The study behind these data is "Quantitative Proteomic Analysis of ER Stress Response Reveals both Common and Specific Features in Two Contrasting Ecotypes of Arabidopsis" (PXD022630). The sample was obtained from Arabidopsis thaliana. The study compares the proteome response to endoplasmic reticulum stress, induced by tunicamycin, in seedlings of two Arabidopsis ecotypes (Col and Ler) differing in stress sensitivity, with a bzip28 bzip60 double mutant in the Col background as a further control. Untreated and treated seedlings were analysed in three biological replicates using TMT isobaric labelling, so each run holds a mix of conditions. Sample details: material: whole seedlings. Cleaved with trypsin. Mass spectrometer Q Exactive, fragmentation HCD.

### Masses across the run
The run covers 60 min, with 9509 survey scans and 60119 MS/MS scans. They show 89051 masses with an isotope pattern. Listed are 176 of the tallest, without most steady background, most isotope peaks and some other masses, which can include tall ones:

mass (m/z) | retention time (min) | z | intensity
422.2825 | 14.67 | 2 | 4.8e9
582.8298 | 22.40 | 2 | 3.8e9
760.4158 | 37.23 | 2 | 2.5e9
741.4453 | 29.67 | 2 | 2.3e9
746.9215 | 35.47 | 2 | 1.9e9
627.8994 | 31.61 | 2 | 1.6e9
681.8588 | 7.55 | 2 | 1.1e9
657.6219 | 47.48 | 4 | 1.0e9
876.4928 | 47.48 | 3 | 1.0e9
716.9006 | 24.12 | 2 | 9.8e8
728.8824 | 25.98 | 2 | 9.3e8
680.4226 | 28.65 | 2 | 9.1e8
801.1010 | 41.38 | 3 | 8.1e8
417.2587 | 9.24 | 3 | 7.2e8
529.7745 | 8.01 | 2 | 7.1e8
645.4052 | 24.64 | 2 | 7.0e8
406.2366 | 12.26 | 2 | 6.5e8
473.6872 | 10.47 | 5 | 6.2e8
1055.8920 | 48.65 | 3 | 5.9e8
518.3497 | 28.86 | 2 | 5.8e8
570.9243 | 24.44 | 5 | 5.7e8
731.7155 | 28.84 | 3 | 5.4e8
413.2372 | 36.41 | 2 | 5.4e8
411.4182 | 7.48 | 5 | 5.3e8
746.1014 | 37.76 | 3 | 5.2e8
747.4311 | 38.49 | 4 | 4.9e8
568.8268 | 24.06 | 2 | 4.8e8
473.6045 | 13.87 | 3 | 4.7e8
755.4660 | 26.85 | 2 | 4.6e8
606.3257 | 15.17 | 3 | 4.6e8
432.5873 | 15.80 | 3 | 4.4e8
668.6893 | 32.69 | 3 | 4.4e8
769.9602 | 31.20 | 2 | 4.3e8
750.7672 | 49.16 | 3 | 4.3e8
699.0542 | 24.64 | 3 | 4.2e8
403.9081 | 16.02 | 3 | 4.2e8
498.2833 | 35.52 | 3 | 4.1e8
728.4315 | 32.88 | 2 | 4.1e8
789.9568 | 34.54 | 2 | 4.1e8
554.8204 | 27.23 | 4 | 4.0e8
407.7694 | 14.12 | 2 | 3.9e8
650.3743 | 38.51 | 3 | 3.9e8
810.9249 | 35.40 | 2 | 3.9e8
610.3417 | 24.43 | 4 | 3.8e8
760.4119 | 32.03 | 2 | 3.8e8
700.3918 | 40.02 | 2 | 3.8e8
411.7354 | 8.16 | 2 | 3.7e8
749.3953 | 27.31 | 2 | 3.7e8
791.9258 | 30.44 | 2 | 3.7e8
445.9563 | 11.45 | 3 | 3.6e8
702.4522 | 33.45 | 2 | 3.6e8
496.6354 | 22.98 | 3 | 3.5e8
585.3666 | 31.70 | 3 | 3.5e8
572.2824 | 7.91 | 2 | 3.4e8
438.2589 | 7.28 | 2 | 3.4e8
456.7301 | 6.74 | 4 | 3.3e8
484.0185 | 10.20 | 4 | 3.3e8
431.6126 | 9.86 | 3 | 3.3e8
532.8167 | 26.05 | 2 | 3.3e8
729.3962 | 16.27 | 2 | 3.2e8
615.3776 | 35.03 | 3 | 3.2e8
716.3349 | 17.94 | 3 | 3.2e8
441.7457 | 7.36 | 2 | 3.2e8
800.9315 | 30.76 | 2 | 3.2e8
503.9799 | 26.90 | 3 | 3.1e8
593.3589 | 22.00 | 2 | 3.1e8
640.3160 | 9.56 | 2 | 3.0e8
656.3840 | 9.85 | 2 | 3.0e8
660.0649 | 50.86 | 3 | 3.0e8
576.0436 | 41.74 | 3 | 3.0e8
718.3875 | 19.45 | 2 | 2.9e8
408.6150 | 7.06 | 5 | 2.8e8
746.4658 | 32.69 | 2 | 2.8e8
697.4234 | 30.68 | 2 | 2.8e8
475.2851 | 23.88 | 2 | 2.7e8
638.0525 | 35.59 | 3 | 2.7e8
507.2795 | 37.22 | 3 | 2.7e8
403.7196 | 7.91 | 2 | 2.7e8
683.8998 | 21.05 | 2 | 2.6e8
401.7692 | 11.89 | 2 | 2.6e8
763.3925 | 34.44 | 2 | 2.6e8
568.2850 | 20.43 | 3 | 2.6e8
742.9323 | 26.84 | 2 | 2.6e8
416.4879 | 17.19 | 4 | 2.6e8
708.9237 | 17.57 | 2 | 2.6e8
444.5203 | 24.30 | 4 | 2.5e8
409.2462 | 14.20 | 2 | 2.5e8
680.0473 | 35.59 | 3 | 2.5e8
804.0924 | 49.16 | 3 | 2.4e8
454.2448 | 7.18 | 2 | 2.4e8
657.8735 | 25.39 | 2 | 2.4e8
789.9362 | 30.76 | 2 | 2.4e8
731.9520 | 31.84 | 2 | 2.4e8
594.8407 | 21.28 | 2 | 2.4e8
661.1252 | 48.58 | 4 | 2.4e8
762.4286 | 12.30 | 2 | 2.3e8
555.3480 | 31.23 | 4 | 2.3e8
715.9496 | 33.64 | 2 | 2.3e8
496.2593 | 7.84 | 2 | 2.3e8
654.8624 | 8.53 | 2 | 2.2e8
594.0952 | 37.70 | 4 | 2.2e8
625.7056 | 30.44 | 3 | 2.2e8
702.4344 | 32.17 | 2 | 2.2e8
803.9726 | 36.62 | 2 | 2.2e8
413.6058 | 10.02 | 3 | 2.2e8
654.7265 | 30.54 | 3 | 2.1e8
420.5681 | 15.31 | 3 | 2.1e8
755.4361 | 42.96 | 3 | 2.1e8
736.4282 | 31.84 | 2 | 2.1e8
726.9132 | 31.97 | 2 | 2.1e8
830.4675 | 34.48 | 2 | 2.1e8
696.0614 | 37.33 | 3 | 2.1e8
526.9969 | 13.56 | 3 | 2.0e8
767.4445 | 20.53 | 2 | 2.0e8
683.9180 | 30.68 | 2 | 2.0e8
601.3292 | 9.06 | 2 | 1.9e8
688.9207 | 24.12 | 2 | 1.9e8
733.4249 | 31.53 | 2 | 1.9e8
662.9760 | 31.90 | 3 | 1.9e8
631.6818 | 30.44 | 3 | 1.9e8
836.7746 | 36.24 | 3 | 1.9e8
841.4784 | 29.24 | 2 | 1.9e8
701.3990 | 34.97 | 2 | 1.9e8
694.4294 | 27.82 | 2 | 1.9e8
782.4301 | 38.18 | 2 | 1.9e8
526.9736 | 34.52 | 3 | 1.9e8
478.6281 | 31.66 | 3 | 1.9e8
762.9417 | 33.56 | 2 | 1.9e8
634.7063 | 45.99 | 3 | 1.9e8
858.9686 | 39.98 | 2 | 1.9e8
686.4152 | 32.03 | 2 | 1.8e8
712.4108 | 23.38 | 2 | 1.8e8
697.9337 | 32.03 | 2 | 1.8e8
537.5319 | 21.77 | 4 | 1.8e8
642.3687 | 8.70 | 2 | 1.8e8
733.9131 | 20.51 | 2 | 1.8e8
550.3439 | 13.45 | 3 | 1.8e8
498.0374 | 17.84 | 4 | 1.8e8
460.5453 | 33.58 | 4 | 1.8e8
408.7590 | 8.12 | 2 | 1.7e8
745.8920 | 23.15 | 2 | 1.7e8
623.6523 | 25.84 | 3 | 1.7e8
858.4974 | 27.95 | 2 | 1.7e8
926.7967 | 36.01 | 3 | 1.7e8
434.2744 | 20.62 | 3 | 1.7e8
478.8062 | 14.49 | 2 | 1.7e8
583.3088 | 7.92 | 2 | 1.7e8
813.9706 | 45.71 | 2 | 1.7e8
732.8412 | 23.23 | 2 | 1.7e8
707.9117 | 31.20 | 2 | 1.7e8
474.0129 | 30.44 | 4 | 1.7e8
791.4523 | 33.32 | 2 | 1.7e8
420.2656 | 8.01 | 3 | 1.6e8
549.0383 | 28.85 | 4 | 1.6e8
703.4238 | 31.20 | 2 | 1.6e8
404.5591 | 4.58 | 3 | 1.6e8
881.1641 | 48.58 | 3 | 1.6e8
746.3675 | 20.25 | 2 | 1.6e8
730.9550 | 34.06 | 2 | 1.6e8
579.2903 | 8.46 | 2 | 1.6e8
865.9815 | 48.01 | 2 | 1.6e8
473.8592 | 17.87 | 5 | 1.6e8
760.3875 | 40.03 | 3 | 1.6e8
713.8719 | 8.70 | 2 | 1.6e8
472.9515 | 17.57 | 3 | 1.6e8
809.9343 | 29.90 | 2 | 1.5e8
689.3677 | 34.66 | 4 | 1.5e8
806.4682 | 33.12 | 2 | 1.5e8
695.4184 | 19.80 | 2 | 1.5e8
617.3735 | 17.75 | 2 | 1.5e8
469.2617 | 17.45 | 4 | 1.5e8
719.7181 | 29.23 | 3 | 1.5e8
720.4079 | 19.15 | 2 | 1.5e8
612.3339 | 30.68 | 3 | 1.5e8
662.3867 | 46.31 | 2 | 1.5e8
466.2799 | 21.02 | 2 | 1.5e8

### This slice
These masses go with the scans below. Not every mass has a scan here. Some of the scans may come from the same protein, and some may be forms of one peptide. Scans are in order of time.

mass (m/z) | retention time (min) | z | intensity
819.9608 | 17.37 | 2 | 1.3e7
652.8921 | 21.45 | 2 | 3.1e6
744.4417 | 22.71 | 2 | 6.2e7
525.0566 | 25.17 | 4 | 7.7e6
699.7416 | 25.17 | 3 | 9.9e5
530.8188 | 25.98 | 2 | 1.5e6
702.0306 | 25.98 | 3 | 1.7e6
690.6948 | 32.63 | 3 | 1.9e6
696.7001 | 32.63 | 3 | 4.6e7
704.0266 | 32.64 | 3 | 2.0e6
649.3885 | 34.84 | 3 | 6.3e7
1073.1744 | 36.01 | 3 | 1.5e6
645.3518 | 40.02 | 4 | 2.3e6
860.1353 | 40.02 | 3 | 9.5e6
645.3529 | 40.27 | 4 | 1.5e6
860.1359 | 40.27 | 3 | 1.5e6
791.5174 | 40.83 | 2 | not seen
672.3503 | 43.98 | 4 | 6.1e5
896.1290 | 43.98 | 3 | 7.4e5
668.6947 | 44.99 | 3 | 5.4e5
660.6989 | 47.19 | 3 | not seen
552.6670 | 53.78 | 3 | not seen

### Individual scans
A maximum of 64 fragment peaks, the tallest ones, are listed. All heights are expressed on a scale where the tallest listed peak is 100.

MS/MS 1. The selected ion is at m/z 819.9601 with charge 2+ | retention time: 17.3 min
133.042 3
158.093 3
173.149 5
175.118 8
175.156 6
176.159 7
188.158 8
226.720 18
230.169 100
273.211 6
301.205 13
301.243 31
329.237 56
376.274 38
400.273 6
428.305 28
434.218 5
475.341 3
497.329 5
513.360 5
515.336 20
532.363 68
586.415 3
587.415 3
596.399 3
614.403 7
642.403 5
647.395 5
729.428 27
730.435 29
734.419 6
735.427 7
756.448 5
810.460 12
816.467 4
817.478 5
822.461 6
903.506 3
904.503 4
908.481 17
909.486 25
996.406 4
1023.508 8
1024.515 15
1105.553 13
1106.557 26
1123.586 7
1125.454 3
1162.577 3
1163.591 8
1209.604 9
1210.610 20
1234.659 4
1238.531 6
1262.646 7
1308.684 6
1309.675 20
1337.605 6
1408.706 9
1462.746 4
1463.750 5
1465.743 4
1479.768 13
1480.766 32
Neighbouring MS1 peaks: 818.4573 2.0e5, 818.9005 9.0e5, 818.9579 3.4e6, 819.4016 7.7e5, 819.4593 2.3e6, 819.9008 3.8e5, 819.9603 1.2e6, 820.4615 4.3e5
Peak labels:
ion	m/z
y(1)	376.274
y(2)	475.341
y(3)	532.363
y(4)	647.395
y(5)	734.419
y(7)	908.481
y(8)	1023.508
y(10)	1209.604
y(11)	1308.684
b(1)	329.237
b(2)	428.305
b(3)	515.336
b(4)	614.403
b(5)	729.428
b(6)	816.467
b(7)	903.506
b(9)	1105.553
b(10)	1162.577
b(3)-H2O	497.329
b(4)-H2O	596.399
a(1)	301.243
a(4)	586.415
intact tag	230.169
a(4) 13C	587.415
b(5) 13C	730.435
y(5) 13C	735.427
b(6) 13C	817.478
b(7) 13C	904.503
y(7) 13C	909.486
y(8) 13C	1024.515
b(9) 13C	1106.557
b(10) 13C	1163.591
y(10) 13C	1210.610
y(11) 13C	1309.675
Candidates, best first:
1. (+229.16)-VVSVDSSSDGVK(+229.16) with an M+2 precursor 99%

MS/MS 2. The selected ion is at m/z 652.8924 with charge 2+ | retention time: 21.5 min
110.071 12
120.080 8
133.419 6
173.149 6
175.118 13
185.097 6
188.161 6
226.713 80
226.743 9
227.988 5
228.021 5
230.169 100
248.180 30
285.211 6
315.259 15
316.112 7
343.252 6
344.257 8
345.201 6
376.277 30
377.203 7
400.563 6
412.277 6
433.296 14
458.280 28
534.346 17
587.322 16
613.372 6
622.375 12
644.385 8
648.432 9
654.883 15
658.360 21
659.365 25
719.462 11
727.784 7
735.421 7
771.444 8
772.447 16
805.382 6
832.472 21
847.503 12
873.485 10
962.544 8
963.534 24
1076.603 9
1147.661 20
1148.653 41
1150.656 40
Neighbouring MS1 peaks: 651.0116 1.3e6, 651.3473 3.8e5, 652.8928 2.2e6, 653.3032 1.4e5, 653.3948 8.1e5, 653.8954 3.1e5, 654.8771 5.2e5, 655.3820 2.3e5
Peak labels:
ion	m/z
y(1)	376.277
y(2)	433.296
y(3)	534.346
y(6)	847.503
y(7)	962.544
b(1)	343.252
b(2)	458.280
b(3)	587.322
b(4)	658.360
b(5)	771.444
a(1)	315.259
precursor-NH3(2+)	644.385
internal-N(+0.98)EA	316.112
intact tag	230.169
Candidates, best first:
1. (+229.16)-IN(+0.98)EAITGK(+229.16) 99%

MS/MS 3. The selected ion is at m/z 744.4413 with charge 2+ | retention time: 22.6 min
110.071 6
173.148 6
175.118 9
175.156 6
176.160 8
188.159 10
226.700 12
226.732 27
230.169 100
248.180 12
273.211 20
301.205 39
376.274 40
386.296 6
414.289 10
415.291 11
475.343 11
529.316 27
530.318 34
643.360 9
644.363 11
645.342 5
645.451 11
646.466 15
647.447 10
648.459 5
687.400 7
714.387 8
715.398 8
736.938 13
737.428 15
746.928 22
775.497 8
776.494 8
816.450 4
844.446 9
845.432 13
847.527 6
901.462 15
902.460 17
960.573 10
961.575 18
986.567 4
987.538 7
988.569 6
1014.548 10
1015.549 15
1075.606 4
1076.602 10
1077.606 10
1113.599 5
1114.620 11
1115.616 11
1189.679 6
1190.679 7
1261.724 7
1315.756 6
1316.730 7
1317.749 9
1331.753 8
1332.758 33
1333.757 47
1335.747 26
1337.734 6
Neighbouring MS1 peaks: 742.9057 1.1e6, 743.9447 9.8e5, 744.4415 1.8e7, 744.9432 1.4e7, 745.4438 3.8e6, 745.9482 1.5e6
Peak labels:
ion	m/z
y(1)	376.274
y(2)	475.343
y(4)	645.451
b(1)	301.205
b(2)	414.289
b(3)	529.316
b(4)	643.360
b(5)	714.387
a(1)	273.211
a(2)	386.296
intact tag	230.169
Candidates, best first:
1. (+229.16)-AIDNAEGLVK(+229.16) 99%

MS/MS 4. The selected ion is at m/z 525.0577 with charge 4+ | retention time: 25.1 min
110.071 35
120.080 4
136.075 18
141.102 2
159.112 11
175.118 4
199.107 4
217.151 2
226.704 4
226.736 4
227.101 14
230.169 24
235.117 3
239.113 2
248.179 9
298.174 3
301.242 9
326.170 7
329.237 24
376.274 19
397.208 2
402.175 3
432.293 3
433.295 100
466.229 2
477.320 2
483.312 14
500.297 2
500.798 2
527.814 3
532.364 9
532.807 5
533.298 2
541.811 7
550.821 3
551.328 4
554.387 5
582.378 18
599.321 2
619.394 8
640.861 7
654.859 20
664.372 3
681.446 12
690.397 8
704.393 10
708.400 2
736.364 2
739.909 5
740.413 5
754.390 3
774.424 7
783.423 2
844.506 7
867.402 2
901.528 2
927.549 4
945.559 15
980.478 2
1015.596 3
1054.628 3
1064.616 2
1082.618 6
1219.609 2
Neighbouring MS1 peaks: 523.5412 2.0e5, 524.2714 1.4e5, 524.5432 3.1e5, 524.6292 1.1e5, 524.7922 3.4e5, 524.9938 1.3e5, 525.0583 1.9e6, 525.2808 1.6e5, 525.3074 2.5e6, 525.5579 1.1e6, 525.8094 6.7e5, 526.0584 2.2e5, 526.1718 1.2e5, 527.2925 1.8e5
Peak labels:
ion	m/z
y(1)	376.274
y(2)	433.295
y(2)(2+)	217.151
y(3)	532.364
y(4)	619.394
y(8)	1015.596
b(1)	329.237
b(3)	483.312
b(4)	582.378
b(5)	681.446
b(6)	844.506
b(7)	945.559
b(8)	1082.618
b(8)(2+)	541.811
b(10)(2+)	654.859
b(11)(2+)	704.393
b(12)(2+)	739.909
b(13)(2+)	783.423
b(7)-H2O	927.549
b(8)-H2O(2+)	532.807
b(13)-H2O(2+)	774.424
a(1)	301.242
a(4)	554.387
a(8)	1054.628
internal-PE-CO	199.107
internal-PE	227.101
internal-HP	235.117
internal-TH	239.113
internal-PEV	326.170
internal-PEVA	397.208
internal-YTH	402.175
Imm-H	110.071
Imm-Y	136.075
intact tag	230.169
b(12)(2+) 13C	740.413
Candidates, best first:
1. (+229.16)-VPGVVYTHPEVASVGK(+229.16) 99%

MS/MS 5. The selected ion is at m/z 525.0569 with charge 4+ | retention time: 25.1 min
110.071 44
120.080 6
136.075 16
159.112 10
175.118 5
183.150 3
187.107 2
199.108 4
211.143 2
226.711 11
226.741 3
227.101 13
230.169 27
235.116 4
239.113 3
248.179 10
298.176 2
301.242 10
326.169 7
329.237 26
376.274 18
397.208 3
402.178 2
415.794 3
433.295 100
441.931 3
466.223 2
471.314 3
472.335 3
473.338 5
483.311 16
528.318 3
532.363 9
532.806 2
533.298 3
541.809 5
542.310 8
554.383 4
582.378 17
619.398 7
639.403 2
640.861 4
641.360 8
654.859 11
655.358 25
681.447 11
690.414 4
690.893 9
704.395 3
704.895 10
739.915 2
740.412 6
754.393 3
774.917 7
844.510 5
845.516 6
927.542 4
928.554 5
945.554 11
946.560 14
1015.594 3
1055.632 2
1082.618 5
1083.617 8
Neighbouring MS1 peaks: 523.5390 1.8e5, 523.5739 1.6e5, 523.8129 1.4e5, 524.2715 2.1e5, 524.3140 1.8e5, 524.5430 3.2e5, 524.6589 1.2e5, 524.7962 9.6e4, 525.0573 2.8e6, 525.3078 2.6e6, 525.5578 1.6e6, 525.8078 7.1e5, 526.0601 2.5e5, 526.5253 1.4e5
The same precursor as scan 4 and at about the same time. Shared peaks include scan 4's b(10)(2+), b(11)(2+), b(12)(2+), y(1), y(2), y(3), y(4) and y(8).
Peak labels:
ion	m/z
y(1)	376.274
y(2)	433.295
y(3)	532.363
y(4)	619.398
y(8)	1015.594
b(1)	329.237
b(3)	483.311
b(4)	582.378
b(5)	681.447
b(6)	844.510
b(7)	945.554
b(8)	1082.618
b(8)(2+)	541.809
b(10)(2+)	654.859
b(11)(2+)	704.395
b(12)(2+)	739.915
b(7)-H2O	927.542
b(8)-H2O(2+)	532.806
a(1)	301.242
a(4)	554.383
internal-SV-CO	159.112
internal-SV	187.107
internal-PE-CO	199.108
internal-PE	227.101
internal-HP	235.116
internal-TH	239.113
internal-PEV	326.169
internal-PEVA	397.208
internal-YTH	402.178
Imm-H	110.071
Imm-Y	136.075
intact tag	230.169
b(6) 13C	845.516
Candidates, best first:
1. (+229.16)-VPGVVYTHPEVASVGK(+229.16) 99%

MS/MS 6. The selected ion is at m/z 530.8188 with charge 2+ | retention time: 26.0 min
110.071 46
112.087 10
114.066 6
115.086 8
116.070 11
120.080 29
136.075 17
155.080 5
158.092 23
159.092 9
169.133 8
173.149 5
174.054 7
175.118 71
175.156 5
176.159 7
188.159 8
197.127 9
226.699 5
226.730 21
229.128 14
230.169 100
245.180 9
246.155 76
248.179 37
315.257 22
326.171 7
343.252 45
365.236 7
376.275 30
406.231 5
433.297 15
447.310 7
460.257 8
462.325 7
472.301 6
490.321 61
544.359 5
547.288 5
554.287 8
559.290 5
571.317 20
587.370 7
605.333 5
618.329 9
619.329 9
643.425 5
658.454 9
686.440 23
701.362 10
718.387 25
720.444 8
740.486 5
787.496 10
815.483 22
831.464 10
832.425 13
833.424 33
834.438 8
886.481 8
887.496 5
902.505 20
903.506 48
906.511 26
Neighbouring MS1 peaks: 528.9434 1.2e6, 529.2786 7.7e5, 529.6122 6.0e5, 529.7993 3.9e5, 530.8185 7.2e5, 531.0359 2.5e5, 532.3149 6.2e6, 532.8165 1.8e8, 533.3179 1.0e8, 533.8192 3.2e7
Peak labels:
ion	m/z
y(1)	175.118
y(2)	246.155
y(5)	571.317
y(6)	718.387
b(1)	343.252
b(2)	490.321
b(3)	587.370
b(4)	686.440
b(5)	815.483
y(1)-NH3	158.092
y(2)-NH3	229.128
y(5)-NH3	554.287
y(6)-NH3	701.362
a(1)	315.257
a(2)	462.325
a(4)	658.454
a(5)	787.496
internal-PV-CO	169.133
internal-PV	197.127
internal-PVE	326.171
Imm-R-NH3	112.087
Imm-F	120.080
intact tag	230.169
Candidates, best first:
1. (+229.16)-LFPVEAR 90%

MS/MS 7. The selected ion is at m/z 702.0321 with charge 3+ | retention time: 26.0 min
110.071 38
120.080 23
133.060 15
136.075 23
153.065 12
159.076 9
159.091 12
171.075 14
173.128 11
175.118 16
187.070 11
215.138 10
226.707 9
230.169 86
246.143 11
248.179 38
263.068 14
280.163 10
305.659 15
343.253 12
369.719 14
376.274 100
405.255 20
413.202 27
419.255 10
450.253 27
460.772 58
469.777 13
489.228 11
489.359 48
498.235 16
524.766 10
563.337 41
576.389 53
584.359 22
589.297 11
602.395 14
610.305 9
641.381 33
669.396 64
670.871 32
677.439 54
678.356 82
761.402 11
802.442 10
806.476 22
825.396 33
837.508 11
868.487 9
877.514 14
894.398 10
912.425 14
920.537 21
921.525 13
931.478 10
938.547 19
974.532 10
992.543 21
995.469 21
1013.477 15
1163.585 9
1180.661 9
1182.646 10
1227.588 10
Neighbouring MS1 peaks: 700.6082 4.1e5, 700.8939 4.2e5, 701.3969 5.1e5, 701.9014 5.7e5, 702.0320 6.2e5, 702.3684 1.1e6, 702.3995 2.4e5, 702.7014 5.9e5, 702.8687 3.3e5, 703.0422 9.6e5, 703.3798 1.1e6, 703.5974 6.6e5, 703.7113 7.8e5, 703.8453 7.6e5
Peak labels:
ion	m/z
y(1)	376.274
y(2)	489.359
y(3)	576.389
y(4)	677.439
y(5)	806.476
y(6)	877.514
y(7)	992.543
b(2)	450.253
b(3)	563.337
b(4)	678.356
b(5)	825.396
b(6)	912.425
b(7)	1013.477
y(7)-H2O	974.532
b(5)-CH4SO	761.402
b(7)-H2O	995.469
b(9)-CH4SO	1163.585
internal-DA-CO	159.076
internal-DA	187.070
internal-DM(+15.99)	263.068
Imm-Y	136.075
intact tag	230.169
Candidates, best first:
1. (+229.16)-GYIDM(+15.99)STVDAETSLK(+229.16) 99%

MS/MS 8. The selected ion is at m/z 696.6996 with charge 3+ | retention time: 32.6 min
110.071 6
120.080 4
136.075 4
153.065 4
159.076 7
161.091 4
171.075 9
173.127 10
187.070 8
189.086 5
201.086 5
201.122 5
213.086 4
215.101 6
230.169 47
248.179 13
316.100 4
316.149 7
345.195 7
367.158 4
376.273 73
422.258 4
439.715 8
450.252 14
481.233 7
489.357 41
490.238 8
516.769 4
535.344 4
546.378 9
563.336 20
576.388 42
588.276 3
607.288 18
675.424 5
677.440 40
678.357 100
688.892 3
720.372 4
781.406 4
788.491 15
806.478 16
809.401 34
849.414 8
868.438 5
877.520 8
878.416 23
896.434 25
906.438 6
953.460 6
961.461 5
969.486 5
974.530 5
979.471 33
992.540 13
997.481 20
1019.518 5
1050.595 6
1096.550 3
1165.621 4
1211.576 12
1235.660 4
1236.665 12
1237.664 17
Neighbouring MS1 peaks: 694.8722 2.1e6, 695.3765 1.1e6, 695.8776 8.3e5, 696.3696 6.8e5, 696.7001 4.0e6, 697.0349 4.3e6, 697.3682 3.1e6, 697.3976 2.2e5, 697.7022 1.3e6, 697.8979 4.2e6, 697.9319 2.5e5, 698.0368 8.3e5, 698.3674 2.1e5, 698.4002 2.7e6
Relative to scan 7, this peptide measures about 16.00 Da lighter. The peaks in common include that scan's b(4), y(1), y(2), y(3), y(4), y(5), y(6) and y(7). Moved by the same mass: that scan's b(5) to 809.401, b(6) to 896.434, b(7) to 997.481.
Peak labels:
ion	m/z
y(1)	376.273
y(2)	489.357
y(3)	576.388
y(4)	677.440
y(5)	806.478
y(6)	877.520
y(7)	992.540
b(2)	450.252
b(3)	563.336
b(4)	678.357
b(5)	809.401
b(6)	896.434
b(7)	997.481
b(8)	1096.550
b(9)	1211.576
y(7)-H2O	974.530
b(6)-H2O	878.416
b(7)-H2O	979.471
a(2)	422.258
a(3)	535.344
a(5)	781.406
a(6)	868.438
a(7)	969.486
internal-DA-CO	159.076
internal-ST-CO	161.091
internal-ST-H2O	171.075
internal-TV-CO	173.127
internal-DA	187.070
internal-ST	189.086
internal-AE	201.086
internal-TV	201.122
internal-VD	215.101
internal-TVD	316.149
Imm-Y	136.075
intact tag	230.169
Candidates, best first:
1. (+229.16)-GYIDMSTVDAETSLK(+229.16) 99%

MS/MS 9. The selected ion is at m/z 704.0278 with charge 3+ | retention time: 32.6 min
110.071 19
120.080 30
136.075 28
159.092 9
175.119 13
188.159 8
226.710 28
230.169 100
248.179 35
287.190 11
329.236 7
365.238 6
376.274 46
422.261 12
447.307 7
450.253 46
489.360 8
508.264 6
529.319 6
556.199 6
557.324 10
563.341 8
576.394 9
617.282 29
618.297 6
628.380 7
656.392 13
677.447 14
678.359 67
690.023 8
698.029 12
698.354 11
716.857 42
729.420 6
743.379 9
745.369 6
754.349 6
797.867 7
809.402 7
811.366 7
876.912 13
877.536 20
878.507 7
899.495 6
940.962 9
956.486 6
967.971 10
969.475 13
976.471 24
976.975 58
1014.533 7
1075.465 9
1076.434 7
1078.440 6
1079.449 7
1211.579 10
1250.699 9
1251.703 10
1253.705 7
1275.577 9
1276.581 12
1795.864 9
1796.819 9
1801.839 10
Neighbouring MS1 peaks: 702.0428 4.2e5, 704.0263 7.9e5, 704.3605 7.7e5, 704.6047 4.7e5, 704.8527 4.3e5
Against scan 8, this peptide measures about 21.98 Da heavier. The peaks in common include scan 8's b(3), b(4), b(5), b(9), y(1), y(2), y(3) and y(4). Moved by the same mass: that scan's y(6) to 899.495, y(7) to 1014.533.
Peak labels:
ion	m/z
y(1)	376.274
y(2)	489.360
y(3)	576.394
y(4)	677.447
y(6)	899.495
y(7)	1014.533
y(11)(2+)	716.857
b(1)	287.190
b(2)	450.253
b(3)	563.341
b(4)	678.359
b(5)	809.402
b(9)	1211.579
a(2)	422.261
precursor-H2O(3+)	698.029
precursor-NH3(3+)	698.354
Imm-Y	136.075
intact tag	230.169
Candidates, best first:
1. (+229.16)-GYIDMSTVDAETSLK(+229.16) + a sodium ion in place of a proton (+21.982 Da) (site open) 90%

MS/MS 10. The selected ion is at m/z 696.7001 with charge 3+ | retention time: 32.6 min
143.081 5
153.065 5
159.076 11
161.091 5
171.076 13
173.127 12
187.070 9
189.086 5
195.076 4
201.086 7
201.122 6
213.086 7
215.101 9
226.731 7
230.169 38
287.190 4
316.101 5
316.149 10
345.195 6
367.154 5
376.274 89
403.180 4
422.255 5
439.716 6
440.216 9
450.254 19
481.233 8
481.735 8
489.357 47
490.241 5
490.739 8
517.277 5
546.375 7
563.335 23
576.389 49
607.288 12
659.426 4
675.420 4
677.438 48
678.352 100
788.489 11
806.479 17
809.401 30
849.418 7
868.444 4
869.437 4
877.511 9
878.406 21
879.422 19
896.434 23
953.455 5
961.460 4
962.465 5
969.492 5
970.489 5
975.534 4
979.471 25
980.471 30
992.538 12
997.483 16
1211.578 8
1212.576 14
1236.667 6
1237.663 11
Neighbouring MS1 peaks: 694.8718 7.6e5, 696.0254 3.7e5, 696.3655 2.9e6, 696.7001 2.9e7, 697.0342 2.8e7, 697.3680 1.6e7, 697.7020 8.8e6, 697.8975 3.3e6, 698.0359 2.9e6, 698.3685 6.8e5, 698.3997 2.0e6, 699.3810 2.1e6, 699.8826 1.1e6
Same precursor as scan 8 and at about the same time. Recurring here: that scan's b(9), y(1), y(2), y(3), y(4), y(5), y(6) and y(7).
Peak labels:
ion	m/z
y(1)	376.274
y(2)	489.357
y(3)	576.389
y(4)	677.438
y(5)	806.479
y(6)	877.511
y(7)	992.538
b(1)	287.190
b(2)	450.254
b(3)	563.335
b(5)	809.401
b(6)	896.434
b(7)	997.483
b(9)	1211.578
y(4)-H2O	659.426
b(7)-H2O	979.471
a(2)	422.255
a(6)	868.444
a(7)	969.492
internal-DA-CO	159.076
internal-ST-CO	161.091
internal-ST-H2O	171.076
internal-TV-CO	173.127
internal-DA	187.070
internal-ST	189.086
internal-AE	201.086
internal-TV	201.122
internal-VD	215.101
internal-TVD	316.149
internal-STVD	403.180
intact tag	230.169
a(6) 13C	869.437
a(7) 13C	970.489
b(7)-H2O 13C	980.471
Candidates, best first:
1. (+229.16)-GYIDMSTVDAETSLK(+229.16) 99%

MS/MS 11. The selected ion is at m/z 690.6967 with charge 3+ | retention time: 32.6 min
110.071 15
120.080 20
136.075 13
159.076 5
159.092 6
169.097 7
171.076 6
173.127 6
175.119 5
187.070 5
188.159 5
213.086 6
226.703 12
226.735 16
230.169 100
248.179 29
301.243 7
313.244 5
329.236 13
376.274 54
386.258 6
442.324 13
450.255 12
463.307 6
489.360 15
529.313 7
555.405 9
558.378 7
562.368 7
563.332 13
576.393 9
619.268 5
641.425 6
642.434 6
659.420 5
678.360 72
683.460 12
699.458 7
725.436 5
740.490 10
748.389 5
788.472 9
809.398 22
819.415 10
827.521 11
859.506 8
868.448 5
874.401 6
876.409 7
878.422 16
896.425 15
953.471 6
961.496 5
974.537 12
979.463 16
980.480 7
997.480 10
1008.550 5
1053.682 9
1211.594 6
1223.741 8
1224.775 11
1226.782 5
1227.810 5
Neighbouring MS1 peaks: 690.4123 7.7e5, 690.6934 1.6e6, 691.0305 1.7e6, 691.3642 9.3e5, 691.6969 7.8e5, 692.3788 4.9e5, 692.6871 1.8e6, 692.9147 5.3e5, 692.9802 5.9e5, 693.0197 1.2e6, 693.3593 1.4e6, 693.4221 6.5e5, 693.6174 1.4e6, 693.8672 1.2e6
Relative to scan 8, the neutral mass is about 18.01 Da lighter. Shared peaks include scan 8's b(4), b(5), b(6), b(7), b(9), y(1), y(2) and y(3). Shifted by that mass: scan 8's y(4) to 659.420, y(5) to 788.472, y(6) to 859.506, y(7) to 974.537.
Peak labels:
ion	m/z
y(1)	376.274
y(2)	489.360
y(3)	576.393
y(4)	659.420
y(5)	788.472
y(6)	859.506
y(7)	974.537
b(2)	450.255
b(3)	563.332
b(4)	678.360
b(5)	809.398
b(6)	896.425
b(7)	997.480
b(9)	1211.594
y(3)-H2O	558.378
y(4)-H2O	641.425
b(6)-H2O	878.422
b(7)-H2O	979.463
a(6)	868.448
internal-DA-CO	159.076
internal-T(-18.01)S	171.076
internal-DA	187.070
internal-ET(-18.01)	213.086
Imm-Y	136.075
intact tag	230.169
b(7)-H2O 13C	980.480
Candidates, best first:
1. (+229.16)-GYIDMSTVDAET(-18.01)SLK(+229.16) 70%
2. (+229.16)-GYIDMSTVDAETS(-18.01)LK(+229.16) 15%
3. another sequence or form 15%
The doubt is over which residue is modified.

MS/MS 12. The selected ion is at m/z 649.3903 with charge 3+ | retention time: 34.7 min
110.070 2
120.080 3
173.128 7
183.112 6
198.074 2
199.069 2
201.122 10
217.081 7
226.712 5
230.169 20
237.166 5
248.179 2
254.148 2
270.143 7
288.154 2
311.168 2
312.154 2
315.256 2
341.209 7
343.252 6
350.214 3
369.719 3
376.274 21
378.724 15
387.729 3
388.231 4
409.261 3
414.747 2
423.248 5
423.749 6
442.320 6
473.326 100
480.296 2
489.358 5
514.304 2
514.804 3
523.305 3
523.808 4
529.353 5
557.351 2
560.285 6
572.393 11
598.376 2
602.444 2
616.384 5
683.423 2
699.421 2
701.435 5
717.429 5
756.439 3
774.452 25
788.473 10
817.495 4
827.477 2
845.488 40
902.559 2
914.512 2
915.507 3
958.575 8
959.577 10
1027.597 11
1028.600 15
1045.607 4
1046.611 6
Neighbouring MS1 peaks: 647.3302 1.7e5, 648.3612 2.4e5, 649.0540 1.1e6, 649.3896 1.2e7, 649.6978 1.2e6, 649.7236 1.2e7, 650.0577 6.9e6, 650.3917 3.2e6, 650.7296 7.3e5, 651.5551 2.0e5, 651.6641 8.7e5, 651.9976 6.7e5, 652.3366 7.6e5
Peak labels:
ion	m/z
y(1)	376.274
y(2)	473.326
y(2)(2+)	237.166
y(3)	572.393
y(4)	701.435
y(5)	788.473
b(1)	343.252
b(2)	442.320
b(3)	529.353
b(4)	616.384
b(5)	717.429
b(6)	774.452
b(7)	845.488
b(8)	958.575
b(9)	1045.607
y(4)-H2O	683.423
b(4)-H2O	598.376
b(5)-H2O	699.421
b(6)-H2O	756.439
b(7)-H2O	827.477
b(9)-H2O	1027.597
a(1)	315.256
a(7)	817.495
internal-LS-CO	173.128
internal-LS-H2O	183.112
internal-SE-H2O	199.069
internal-LS	201.122
internal-SE	217.081
internal-SLS-H2O	270.143
internal-SLS	288.154
intact tag	230.169
Candidates, best first:
1. (+229.16)-IVSSTGALSLSEVPK(+229.16) 99%

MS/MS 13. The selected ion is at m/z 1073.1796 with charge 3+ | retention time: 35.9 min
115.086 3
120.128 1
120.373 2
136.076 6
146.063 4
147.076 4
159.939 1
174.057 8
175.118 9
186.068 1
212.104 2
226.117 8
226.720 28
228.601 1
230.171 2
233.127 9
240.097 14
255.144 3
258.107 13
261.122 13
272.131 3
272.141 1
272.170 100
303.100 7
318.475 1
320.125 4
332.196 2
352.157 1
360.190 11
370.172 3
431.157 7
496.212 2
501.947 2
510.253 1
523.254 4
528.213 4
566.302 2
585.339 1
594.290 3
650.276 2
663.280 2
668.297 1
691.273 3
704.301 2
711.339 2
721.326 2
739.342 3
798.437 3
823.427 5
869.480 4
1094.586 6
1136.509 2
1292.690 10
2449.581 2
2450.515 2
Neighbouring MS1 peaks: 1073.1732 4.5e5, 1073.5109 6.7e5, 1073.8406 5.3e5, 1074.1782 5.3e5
Peak labels:
ion	m/z
y(1)	175.118
y(2)	272.170
y(5)	585.339
y(8)	798.437
y(9)	869.480
y(11)	1094.586
y(13)	1292.690
b(1)	174.057
b(2)	303.100
b(3)	431.157
b(4)	528.213
b(5)	691.273
y(2)-NH3	255.144
y(3)-NH3	370.172
a(1)	146.063
a(5)	663.280
internal-QP	226.117
internal-PY-CO	233.127
internal-EQ-H2O	240.097
internal-EQ	258.107
internal-PY	261.122
internal-PYV	360.190
internal-PYVY	523.254
internal-PYVYA	594.290
Imm-Y	136.076
Candidates, best first:
1. (+42.01)-MEQPYVYAYPQGSGPSGAPTPQAGGVVVDPR 90%

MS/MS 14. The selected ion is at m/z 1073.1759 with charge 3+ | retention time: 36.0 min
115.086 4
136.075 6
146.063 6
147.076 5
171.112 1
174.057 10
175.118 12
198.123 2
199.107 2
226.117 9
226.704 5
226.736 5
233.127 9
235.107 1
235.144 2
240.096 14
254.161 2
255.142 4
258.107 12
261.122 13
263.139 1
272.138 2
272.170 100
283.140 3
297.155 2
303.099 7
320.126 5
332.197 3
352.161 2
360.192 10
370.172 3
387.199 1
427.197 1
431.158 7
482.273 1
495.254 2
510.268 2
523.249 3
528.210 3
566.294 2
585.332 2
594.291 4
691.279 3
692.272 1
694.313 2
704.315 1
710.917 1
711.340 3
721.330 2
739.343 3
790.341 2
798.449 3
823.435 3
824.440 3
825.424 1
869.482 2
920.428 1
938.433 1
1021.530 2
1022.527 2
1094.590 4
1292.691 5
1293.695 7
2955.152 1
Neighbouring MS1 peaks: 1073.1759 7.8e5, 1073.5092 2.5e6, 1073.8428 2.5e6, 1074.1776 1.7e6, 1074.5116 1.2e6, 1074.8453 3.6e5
Same precursor as scan 13 and at about the same time. Shared peaks include scan 13's b(5), y(1), y(2), y(5), y(8), y(9), y(11) and y(13).
Peak labels:
ion	m/z
y(1)	175.118
y(2)	272.170
y(3)	387.199
y(5)	585.332
y(8)	798.449
y(9)	869.482
y(11)	1094.590
y(13)	1292.691
b(1)	174.057
b(2)	303.099
b(3)	431.158
b(4)	528.210
b(5)	691.279
b(6)	790.341
y(2)-H2O	254.161
y(2)-NH3	255.142
y(3)-NH3	370.172
a(1)	146.063
internal-PT-CO	171.112
internal-QP-CO	198.123
internal-PT	199.107
internal-QP	226.117
internal-PY-CO	233.127
internal-YA	235.107
internal-YV-CO	235.144
internal-EQ-H2O	240.096
internal-EQ	258.107
internal-PY	261.122
internal-YV	263.139
internal-PQG	283.140
internal-PQA	297.155
internal-PYV	360.192
internal-PQGSG	427.197
internal-PTPQA	495.254
internal-PQAGGV	510.268
internal-PYVY	523.249
internal-PYVYA	594.291
Imm-Y	136.075
b(5) 13C	692.272
y(13) 13C	1293.695
Candidates, best first:
1. (+42.01)-MEQPYVYAYPQGSGPSGAPTPQAGGVVVDPR 90%

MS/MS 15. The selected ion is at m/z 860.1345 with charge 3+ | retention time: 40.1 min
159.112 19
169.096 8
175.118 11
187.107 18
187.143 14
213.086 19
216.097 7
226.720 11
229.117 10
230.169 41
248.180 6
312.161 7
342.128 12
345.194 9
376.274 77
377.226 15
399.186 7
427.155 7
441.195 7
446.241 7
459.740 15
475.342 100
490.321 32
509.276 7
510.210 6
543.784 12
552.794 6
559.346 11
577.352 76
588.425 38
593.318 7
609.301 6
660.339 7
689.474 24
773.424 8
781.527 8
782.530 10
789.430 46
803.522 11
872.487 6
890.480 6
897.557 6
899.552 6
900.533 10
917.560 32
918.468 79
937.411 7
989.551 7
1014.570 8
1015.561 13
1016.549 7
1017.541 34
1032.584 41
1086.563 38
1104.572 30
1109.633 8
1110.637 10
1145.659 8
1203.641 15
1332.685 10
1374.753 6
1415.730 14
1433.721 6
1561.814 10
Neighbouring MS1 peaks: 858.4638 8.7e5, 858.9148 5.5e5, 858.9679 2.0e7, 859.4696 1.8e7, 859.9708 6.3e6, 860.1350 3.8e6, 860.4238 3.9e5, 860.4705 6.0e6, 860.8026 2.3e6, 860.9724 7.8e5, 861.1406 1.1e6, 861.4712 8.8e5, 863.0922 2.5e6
Peak labels:
ion	m/z
y(1)	376.274
y(2)	475.342
y(3)	588.425
y(4)	689.474
y(5)	803.522
y(7)	917.560
y(8)	1032.584
y(9)	1145.659
b(2)	490.321
b(3)	577.352
b(5)	789.430
b(6)	918.468
b(7)	1017.541
b(8)	1104.572
b(9)	1203.641
b(10)	1332.685
b(11)	1433.721
y(7)-H2O	899.552
y(7)-NH3	900.533
y(8)-H2O	1014.570
y(8)-NH3	1015.561
b(3)-H2O	559.346
b(8)-H2O	1086.563
b(11)-H2O	1415.730
a(6)	890.480
a(7)	989.551
internal-VS-CO	159.112
internal-VS-H2O	169.096
internal-VS	187.107
internal-PN(+0.98)	213.086
internal-NT	216.097
internal-EV	229.117
internal-PN(+0.98)E	342.128
internal-PN(+0.98)EV	441.195
intact tag	230.169
y(8)-NH3 13C	1016.549
Candidates, best first:
1. (+229.16)-FISPN(+0.98)EVSVETIDGGNTIVK(+229.16) 98%

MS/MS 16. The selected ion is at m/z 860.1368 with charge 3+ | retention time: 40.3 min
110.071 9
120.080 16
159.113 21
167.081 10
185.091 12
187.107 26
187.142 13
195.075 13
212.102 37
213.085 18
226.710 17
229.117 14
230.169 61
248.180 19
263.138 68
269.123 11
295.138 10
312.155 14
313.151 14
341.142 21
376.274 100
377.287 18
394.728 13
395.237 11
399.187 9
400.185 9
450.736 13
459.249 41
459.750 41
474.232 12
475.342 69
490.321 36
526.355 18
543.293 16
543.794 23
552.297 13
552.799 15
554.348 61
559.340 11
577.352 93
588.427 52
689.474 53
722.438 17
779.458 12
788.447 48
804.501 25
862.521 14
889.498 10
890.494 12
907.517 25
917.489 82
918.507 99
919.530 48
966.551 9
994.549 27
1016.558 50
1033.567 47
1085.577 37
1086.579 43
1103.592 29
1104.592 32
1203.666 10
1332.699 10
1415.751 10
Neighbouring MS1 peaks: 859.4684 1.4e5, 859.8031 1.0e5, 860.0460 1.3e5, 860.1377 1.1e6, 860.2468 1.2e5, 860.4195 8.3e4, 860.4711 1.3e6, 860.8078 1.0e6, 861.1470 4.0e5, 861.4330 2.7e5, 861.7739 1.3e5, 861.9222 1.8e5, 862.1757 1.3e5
The same precursor as scan 15 and at about the same time. A modification may sit on another residue here, which would move the fragments between the two sites. Shared peaks include that scan's b(2), b(3), y(1), y(2), y(3) and y(4).
Peak labels:
ion	m/z
y(1)	376.274
y(2)	475.342
y(3)	588.427
y(4)	689.474
y(5)	804.501
y(8)	1033.567
b(2)	490.321
b(3)	577.352
b(5)	788.447
b(6)	917.489
b(7)	1016.558
b(8)	1103.592
b(3)-H2O	559.340
b(8)-H2O	1085.577
a(6)	889.498
internal-VS-CO	159.113
internal-SP-H2O	167.081
internal-SP	185.091
internal-VS	187.107
internal-PN	212.102
internal-EV	229.117
internal-PNE	341.142
Imm-F	120.080
intact tag	230.169
b(8)-H2O 13C	1086.579
b(8) 13C	1104.592
Candidates, best first:
1. (+229.16)-FISPNEVSVETIDGGN(+0.98)TIVK(+229.16) 98%

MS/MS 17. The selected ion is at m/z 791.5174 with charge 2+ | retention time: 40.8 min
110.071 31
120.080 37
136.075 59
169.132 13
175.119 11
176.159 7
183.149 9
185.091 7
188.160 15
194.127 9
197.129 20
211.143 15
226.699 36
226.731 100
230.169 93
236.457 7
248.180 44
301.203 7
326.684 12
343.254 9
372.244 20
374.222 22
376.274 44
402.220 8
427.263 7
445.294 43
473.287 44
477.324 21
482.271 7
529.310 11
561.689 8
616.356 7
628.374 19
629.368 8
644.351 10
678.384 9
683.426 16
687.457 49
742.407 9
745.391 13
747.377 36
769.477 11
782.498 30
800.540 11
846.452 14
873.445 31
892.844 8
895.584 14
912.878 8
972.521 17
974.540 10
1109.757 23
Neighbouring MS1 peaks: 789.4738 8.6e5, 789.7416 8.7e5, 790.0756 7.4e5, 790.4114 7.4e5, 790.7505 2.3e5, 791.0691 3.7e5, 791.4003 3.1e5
Peak labels:
ion	m/z
y(1)	376.274
y(2)	477.324
y(4)	687.457
y(5)	800.540
y(8)	1109.757
b(2)	374.222
b(3)	473.287
b(5)	683.426
b(6)	782.498
b(7)	895.584
a(3)	445.294
intact tag	230.169
Candidates, best first:
1. (+229.16)-SGVPLVLPITK(+229.16) 99%

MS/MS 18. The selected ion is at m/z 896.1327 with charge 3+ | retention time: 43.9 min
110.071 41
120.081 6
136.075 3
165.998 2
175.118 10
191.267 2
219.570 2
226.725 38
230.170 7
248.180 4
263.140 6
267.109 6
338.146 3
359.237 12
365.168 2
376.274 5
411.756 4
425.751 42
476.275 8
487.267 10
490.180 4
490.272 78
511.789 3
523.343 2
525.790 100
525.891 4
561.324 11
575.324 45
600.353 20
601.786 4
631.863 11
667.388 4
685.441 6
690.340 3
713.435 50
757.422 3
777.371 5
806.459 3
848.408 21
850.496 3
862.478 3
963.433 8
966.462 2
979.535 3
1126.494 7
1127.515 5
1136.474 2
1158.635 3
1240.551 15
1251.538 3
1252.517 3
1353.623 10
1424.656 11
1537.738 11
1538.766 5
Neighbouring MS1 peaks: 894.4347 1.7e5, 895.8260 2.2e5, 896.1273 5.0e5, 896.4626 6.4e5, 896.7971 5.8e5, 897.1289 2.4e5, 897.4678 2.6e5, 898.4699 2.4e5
Peak labels:
ion	m/z
y(1)	175.118
y(3)	359.237
y(6)	690.340
y(7)	777.371
y(8)	848.408
y(9)	963.433
y(10)	1126.494
y(11)	1240.551
y(12)	1353.623
y(13)	1424.656
y(14)	1537.738
b(3)	487.267
b(4)	600.353
b(5)	713.435
b(6)	850.496
b(6)(2+)	425.751
b(7)	979.535
b(7)(2+)	490.272
b(8)(2+)	525.790
b(9)(2+)	575.324
b(10)(2+)	631.863
b(11)(2+)	667.388
b(14)(2+)	862.478
a(5)	685.441
internal-HE	267.109
internal-HEA	338.146
Imm-H	110.071
Imm-Y	136.075
intact tag	230.170
y(10) 13C	1127.515
y(14) 13C	1538.766
Candidates, best first:
1. (+229.16)-AGELIHEAVLAINYDASSEDIAR 99%

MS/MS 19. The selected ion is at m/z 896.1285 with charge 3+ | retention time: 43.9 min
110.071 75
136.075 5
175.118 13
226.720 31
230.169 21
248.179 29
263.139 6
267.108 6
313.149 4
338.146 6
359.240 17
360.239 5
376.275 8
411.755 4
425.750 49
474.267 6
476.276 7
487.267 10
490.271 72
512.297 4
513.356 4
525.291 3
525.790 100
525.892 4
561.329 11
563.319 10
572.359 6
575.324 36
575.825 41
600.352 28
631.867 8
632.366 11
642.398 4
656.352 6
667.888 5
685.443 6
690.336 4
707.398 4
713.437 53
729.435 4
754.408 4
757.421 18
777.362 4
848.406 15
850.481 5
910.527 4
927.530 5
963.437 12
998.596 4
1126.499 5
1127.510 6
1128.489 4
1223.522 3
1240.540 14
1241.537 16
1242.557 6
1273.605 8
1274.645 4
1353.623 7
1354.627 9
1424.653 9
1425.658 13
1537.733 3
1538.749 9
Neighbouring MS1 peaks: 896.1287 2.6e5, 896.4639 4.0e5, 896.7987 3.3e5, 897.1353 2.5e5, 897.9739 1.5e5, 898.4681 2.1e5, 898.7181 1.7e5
Same precursor as scan 18 and at about the same time. Recurring here: that scan's y(7), y(8), y(9), y(10), y(11), y(12), y(13) and y(14).
Peak labels:
ion	m/z
y(1)	175.118
y(3)	359.240
y(4)	474.267
y(6)	690.336
y(7)	777.362
y(8)	848.406
y(9)	963.437
y(10)	1126.499
y(11)	1240.540
y(12)	1353.623
y(13)	1424.653
y(14)	1537.733
b(3)	487.267
b(4)	600.352
b(5)	713.437
b(6)(2+)	425.750
b(7)(2+)	490.271
b(8)(2+)	525.790
b(9)(2+)	575.324
b(10)(2+)	631.867
y(11)-NH3	1223.522
a(4)	572.359
a(5)	685.443
internal-HE	267.108
internal-HEA	338.146
Imm-H	110.071
Imm-Y	136.075
intact tag	230.169
y(3) 13C	360.239
b(9)(2+) 13C	575.825
b(10)(2+) 13C	632.366
y(10) 13C	1127.510
y(11) 13C	1241.537
y(11) 13C2	1242.557
y(12) 13C	1354.627
y(13) 13C	1425.658
Candidates, best first:
1. (+229.16)-AGELIHEAVLAINYDASSEDIAR 99%

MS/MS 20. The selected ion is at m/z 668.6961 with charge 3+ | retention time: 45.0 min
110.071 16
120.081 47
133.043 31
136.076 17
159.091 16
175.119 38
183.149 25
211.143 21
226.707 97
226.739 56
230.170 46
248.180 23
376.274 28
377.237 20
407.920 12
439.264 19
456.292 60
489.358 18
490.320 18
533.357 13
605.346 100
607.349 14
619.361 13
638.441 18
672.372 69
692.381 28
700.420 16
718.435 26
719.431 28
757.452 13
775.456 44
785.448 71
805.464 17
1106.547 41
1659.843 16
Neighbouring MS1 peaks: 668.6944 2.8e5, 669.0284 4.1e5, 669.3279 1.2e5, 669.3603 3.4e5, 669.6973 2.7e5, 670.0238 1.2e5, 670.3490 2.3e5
Peak labels:
ion	m/z
y(1)	175.119
y(4)	456.292
y(6)	672.372
y(7)	785.448
b(1)	377.237
b(2)	490.320
b(3)	605.346
b(4)	718.435
b(5)	775.456
b(9)	1106.547
y(4)-NH3	439.264
b(4)-H2O	700.420
b(5)-H2O	757.452
internal-PL-CO	183.149
internal-PL	211.143
Imm-F	120.081
Imm-C(cam)	133.043
intact tag	230.170
Candidates, best first:
1. (+229.16)-FIDIGC(+57.02)GGGLLSEPLAR 99%

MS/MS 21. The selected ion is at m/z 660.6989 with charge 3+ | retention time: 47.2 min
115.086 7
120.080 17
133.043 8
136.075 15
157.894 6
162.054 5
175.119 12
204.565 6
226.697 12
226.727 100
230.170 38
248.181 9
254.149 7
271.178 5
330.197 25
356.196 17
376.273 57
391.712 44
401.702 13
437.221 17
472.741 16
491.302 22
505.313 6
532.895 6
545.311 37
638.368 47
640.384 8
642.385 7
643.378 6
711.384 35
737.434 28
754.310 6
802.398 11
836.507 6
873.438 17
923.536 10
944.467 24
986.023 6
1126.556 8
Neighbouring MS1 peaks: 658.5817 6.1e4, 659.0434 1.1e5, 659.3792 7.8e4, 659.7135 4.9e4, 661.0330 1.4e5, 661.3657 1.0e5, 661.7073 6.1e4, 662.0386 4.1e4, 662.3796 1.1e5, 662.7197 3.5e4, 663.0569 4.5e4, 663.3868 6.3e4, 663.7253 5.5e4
Peak labels:
ion	m/z
y(1)	376.273
y(2)	491.302
y(3)	638.368
y(4)	737.434
y(5)	836.507
y(6)	923.536
b(3)	545.311
b(5)	802.398
b(6)	873.438
b(7)	944.467
b(9)-H2O	1126.556
Imm-F	120.080
Imm-C(cam)	133.043
intact tag	230.170
Candidates, best first:
1. (+229.16)-LSDPC(+57.02)AALSVVFDK(+229.16) 99%

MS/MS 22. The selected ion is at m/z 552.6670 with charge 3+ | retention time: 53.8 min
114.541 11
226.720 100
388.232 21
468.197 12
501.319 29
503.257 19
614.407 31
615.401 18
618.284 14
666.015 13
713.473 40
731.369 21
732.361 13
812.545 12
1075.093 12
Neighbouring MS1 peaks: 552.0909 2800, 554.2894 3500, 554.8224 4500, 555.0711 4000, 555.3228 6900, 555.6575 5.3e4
Peak labels:
ion	m/z
y(3)	388.232
y(4)	503.257
y(5)	618.284
y(6)	731.369
b(3)	501.319
b(4)	614.407
b(5)	713.473
b(6)	812.545
b(4) 13C	615.401
y(6) 13C	732.361
Candidates, best first:
1. (+229.16)-IASLVVILDDVNR 99%

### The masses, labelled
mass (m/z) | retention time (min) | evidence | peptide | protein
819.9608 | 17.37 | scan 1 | (+229.16)-VVSVDSSSDGVK(+229.16) with an M+2 precursor | LPD1
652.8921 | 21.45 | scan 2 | (+229.16)-IN(+0.98)EAITGK(+229.16) | GLYR1
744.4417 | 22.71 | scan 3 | (+229.16)-AIDNAEGLVK(+229.16) | LPD1
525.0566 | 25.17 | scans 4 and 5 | (+229.16)-VPGVVYTHPEVASVGK(+229.16) | LPD1
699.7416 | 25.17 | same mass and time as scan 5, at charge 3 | (+229.16)-VPGVVYTHPEVASVGK(+229.16) | LPD1
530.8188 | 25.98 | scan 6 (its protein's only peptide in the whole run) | (+229.16)-LFPVEAR | PILS5 (rests on one peptide)
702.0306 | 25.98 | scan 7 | (+229.16)-GYIDM(+15.99)STVDAETSLK(+229.16) | GLYR1
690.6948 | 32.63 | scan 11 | (+229.16)-GYIDMSTVDAET(-18.01)SLK(+229.16) (site uncertain) | GLYR1
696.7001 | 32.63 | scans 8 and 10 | (+229.16)-GYIDMSTVDAETSLK(+229.16) | GLYR1
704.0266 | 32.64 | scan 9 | (+229.16)-GYIDMSTVDAETSLK(+229.16) plus a sodium ion in place of a proton (+21.982 Da), site not determined | GLYR1
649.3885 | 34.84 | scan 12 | (+229.16)-IVSSTGALSLSEVPK(+229.16) | LPD1
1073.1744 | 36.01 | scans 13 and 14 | (+42.01)-MEQPYVYAYPQGSGPSGAPTPQAGGVVVDPR | hypothetical protein (A0A178UDF3)
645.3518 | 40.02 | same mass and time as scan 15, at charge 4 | (+229.16)-FISPN(+0.98)EVSVETIDGGNTIVK(+229.16) | LPD1
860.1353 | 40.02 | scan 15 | (+229.16)-FISPN(+0.98)EVSVETIDGGNTIVK(+229.16) | LPD1
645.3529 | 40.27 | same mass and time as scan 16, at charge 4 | (+229.16)-FISPNEVSVETIDGGN(+0.98)TIVK(+229.16) | LPD1
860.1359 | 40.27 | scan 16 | (+229.16)-FISPNEVSVETIDGGN(+0.98)TIVK(+229.16) | LPD1
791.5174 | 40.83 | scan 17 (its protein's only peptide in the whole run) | (+229.16)-SGVPLVLPITK(+229.16) | non-specific serine/threonine protein kinase (A0A654FCV0) (rests on one peptide)
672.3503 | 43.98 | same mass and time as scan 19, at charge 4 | (+229.16)-AGELIHEAVLAINYDASSEDIAR | LPD1 (or a close relative)
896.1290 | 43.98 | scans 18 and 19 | (+229.16)-AGELIHEAVLAINYDASSEDIAR | LPD1 (or a close relative)
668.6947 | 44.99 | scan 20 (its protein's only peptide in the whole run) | (+229.16)-FIDIGC(+57.02)GGGLLSEPLAR | COQ3 (rests on one peptide)
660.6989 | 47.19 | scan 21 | (+229.16)-LSDPC(+57.02)AALSVVFDK(+229.16) | GLYR1
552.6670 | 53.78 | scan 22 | (+229.16)-IASLVVILDDVNR | hypothetical protein (A0A178UDF3)

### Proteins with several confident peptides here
- Scans 1, 3, 4, 5, 12, 15, 16, 18 and 19: 6 peptides of Dihydrolipoyl dehydrogenase 1, mitochondrial (LPD1, Q9M5K3). These scans cover residues 157-176, 201-215, 278-289, 388-403, 430-439 and 459-481 of its 507 residues. 1 of the peptides could also come from a close relative.
- Scans 2, 7, 8, 9, 10, 11 and 21: 3 peptides of Glyoxylate/succinic semialdehyde reductase 1 (GLYR1, Q9LSV0). These scans cover residues 64-77 and 89-111 of its 289 residues.
- Scans 13, 14 and 22: 2 peptides of hypothetical protein (AXX17_At5g00840, A0A178UDF3). These scans cover residues 1-31 and 200-212 of its 217 residues.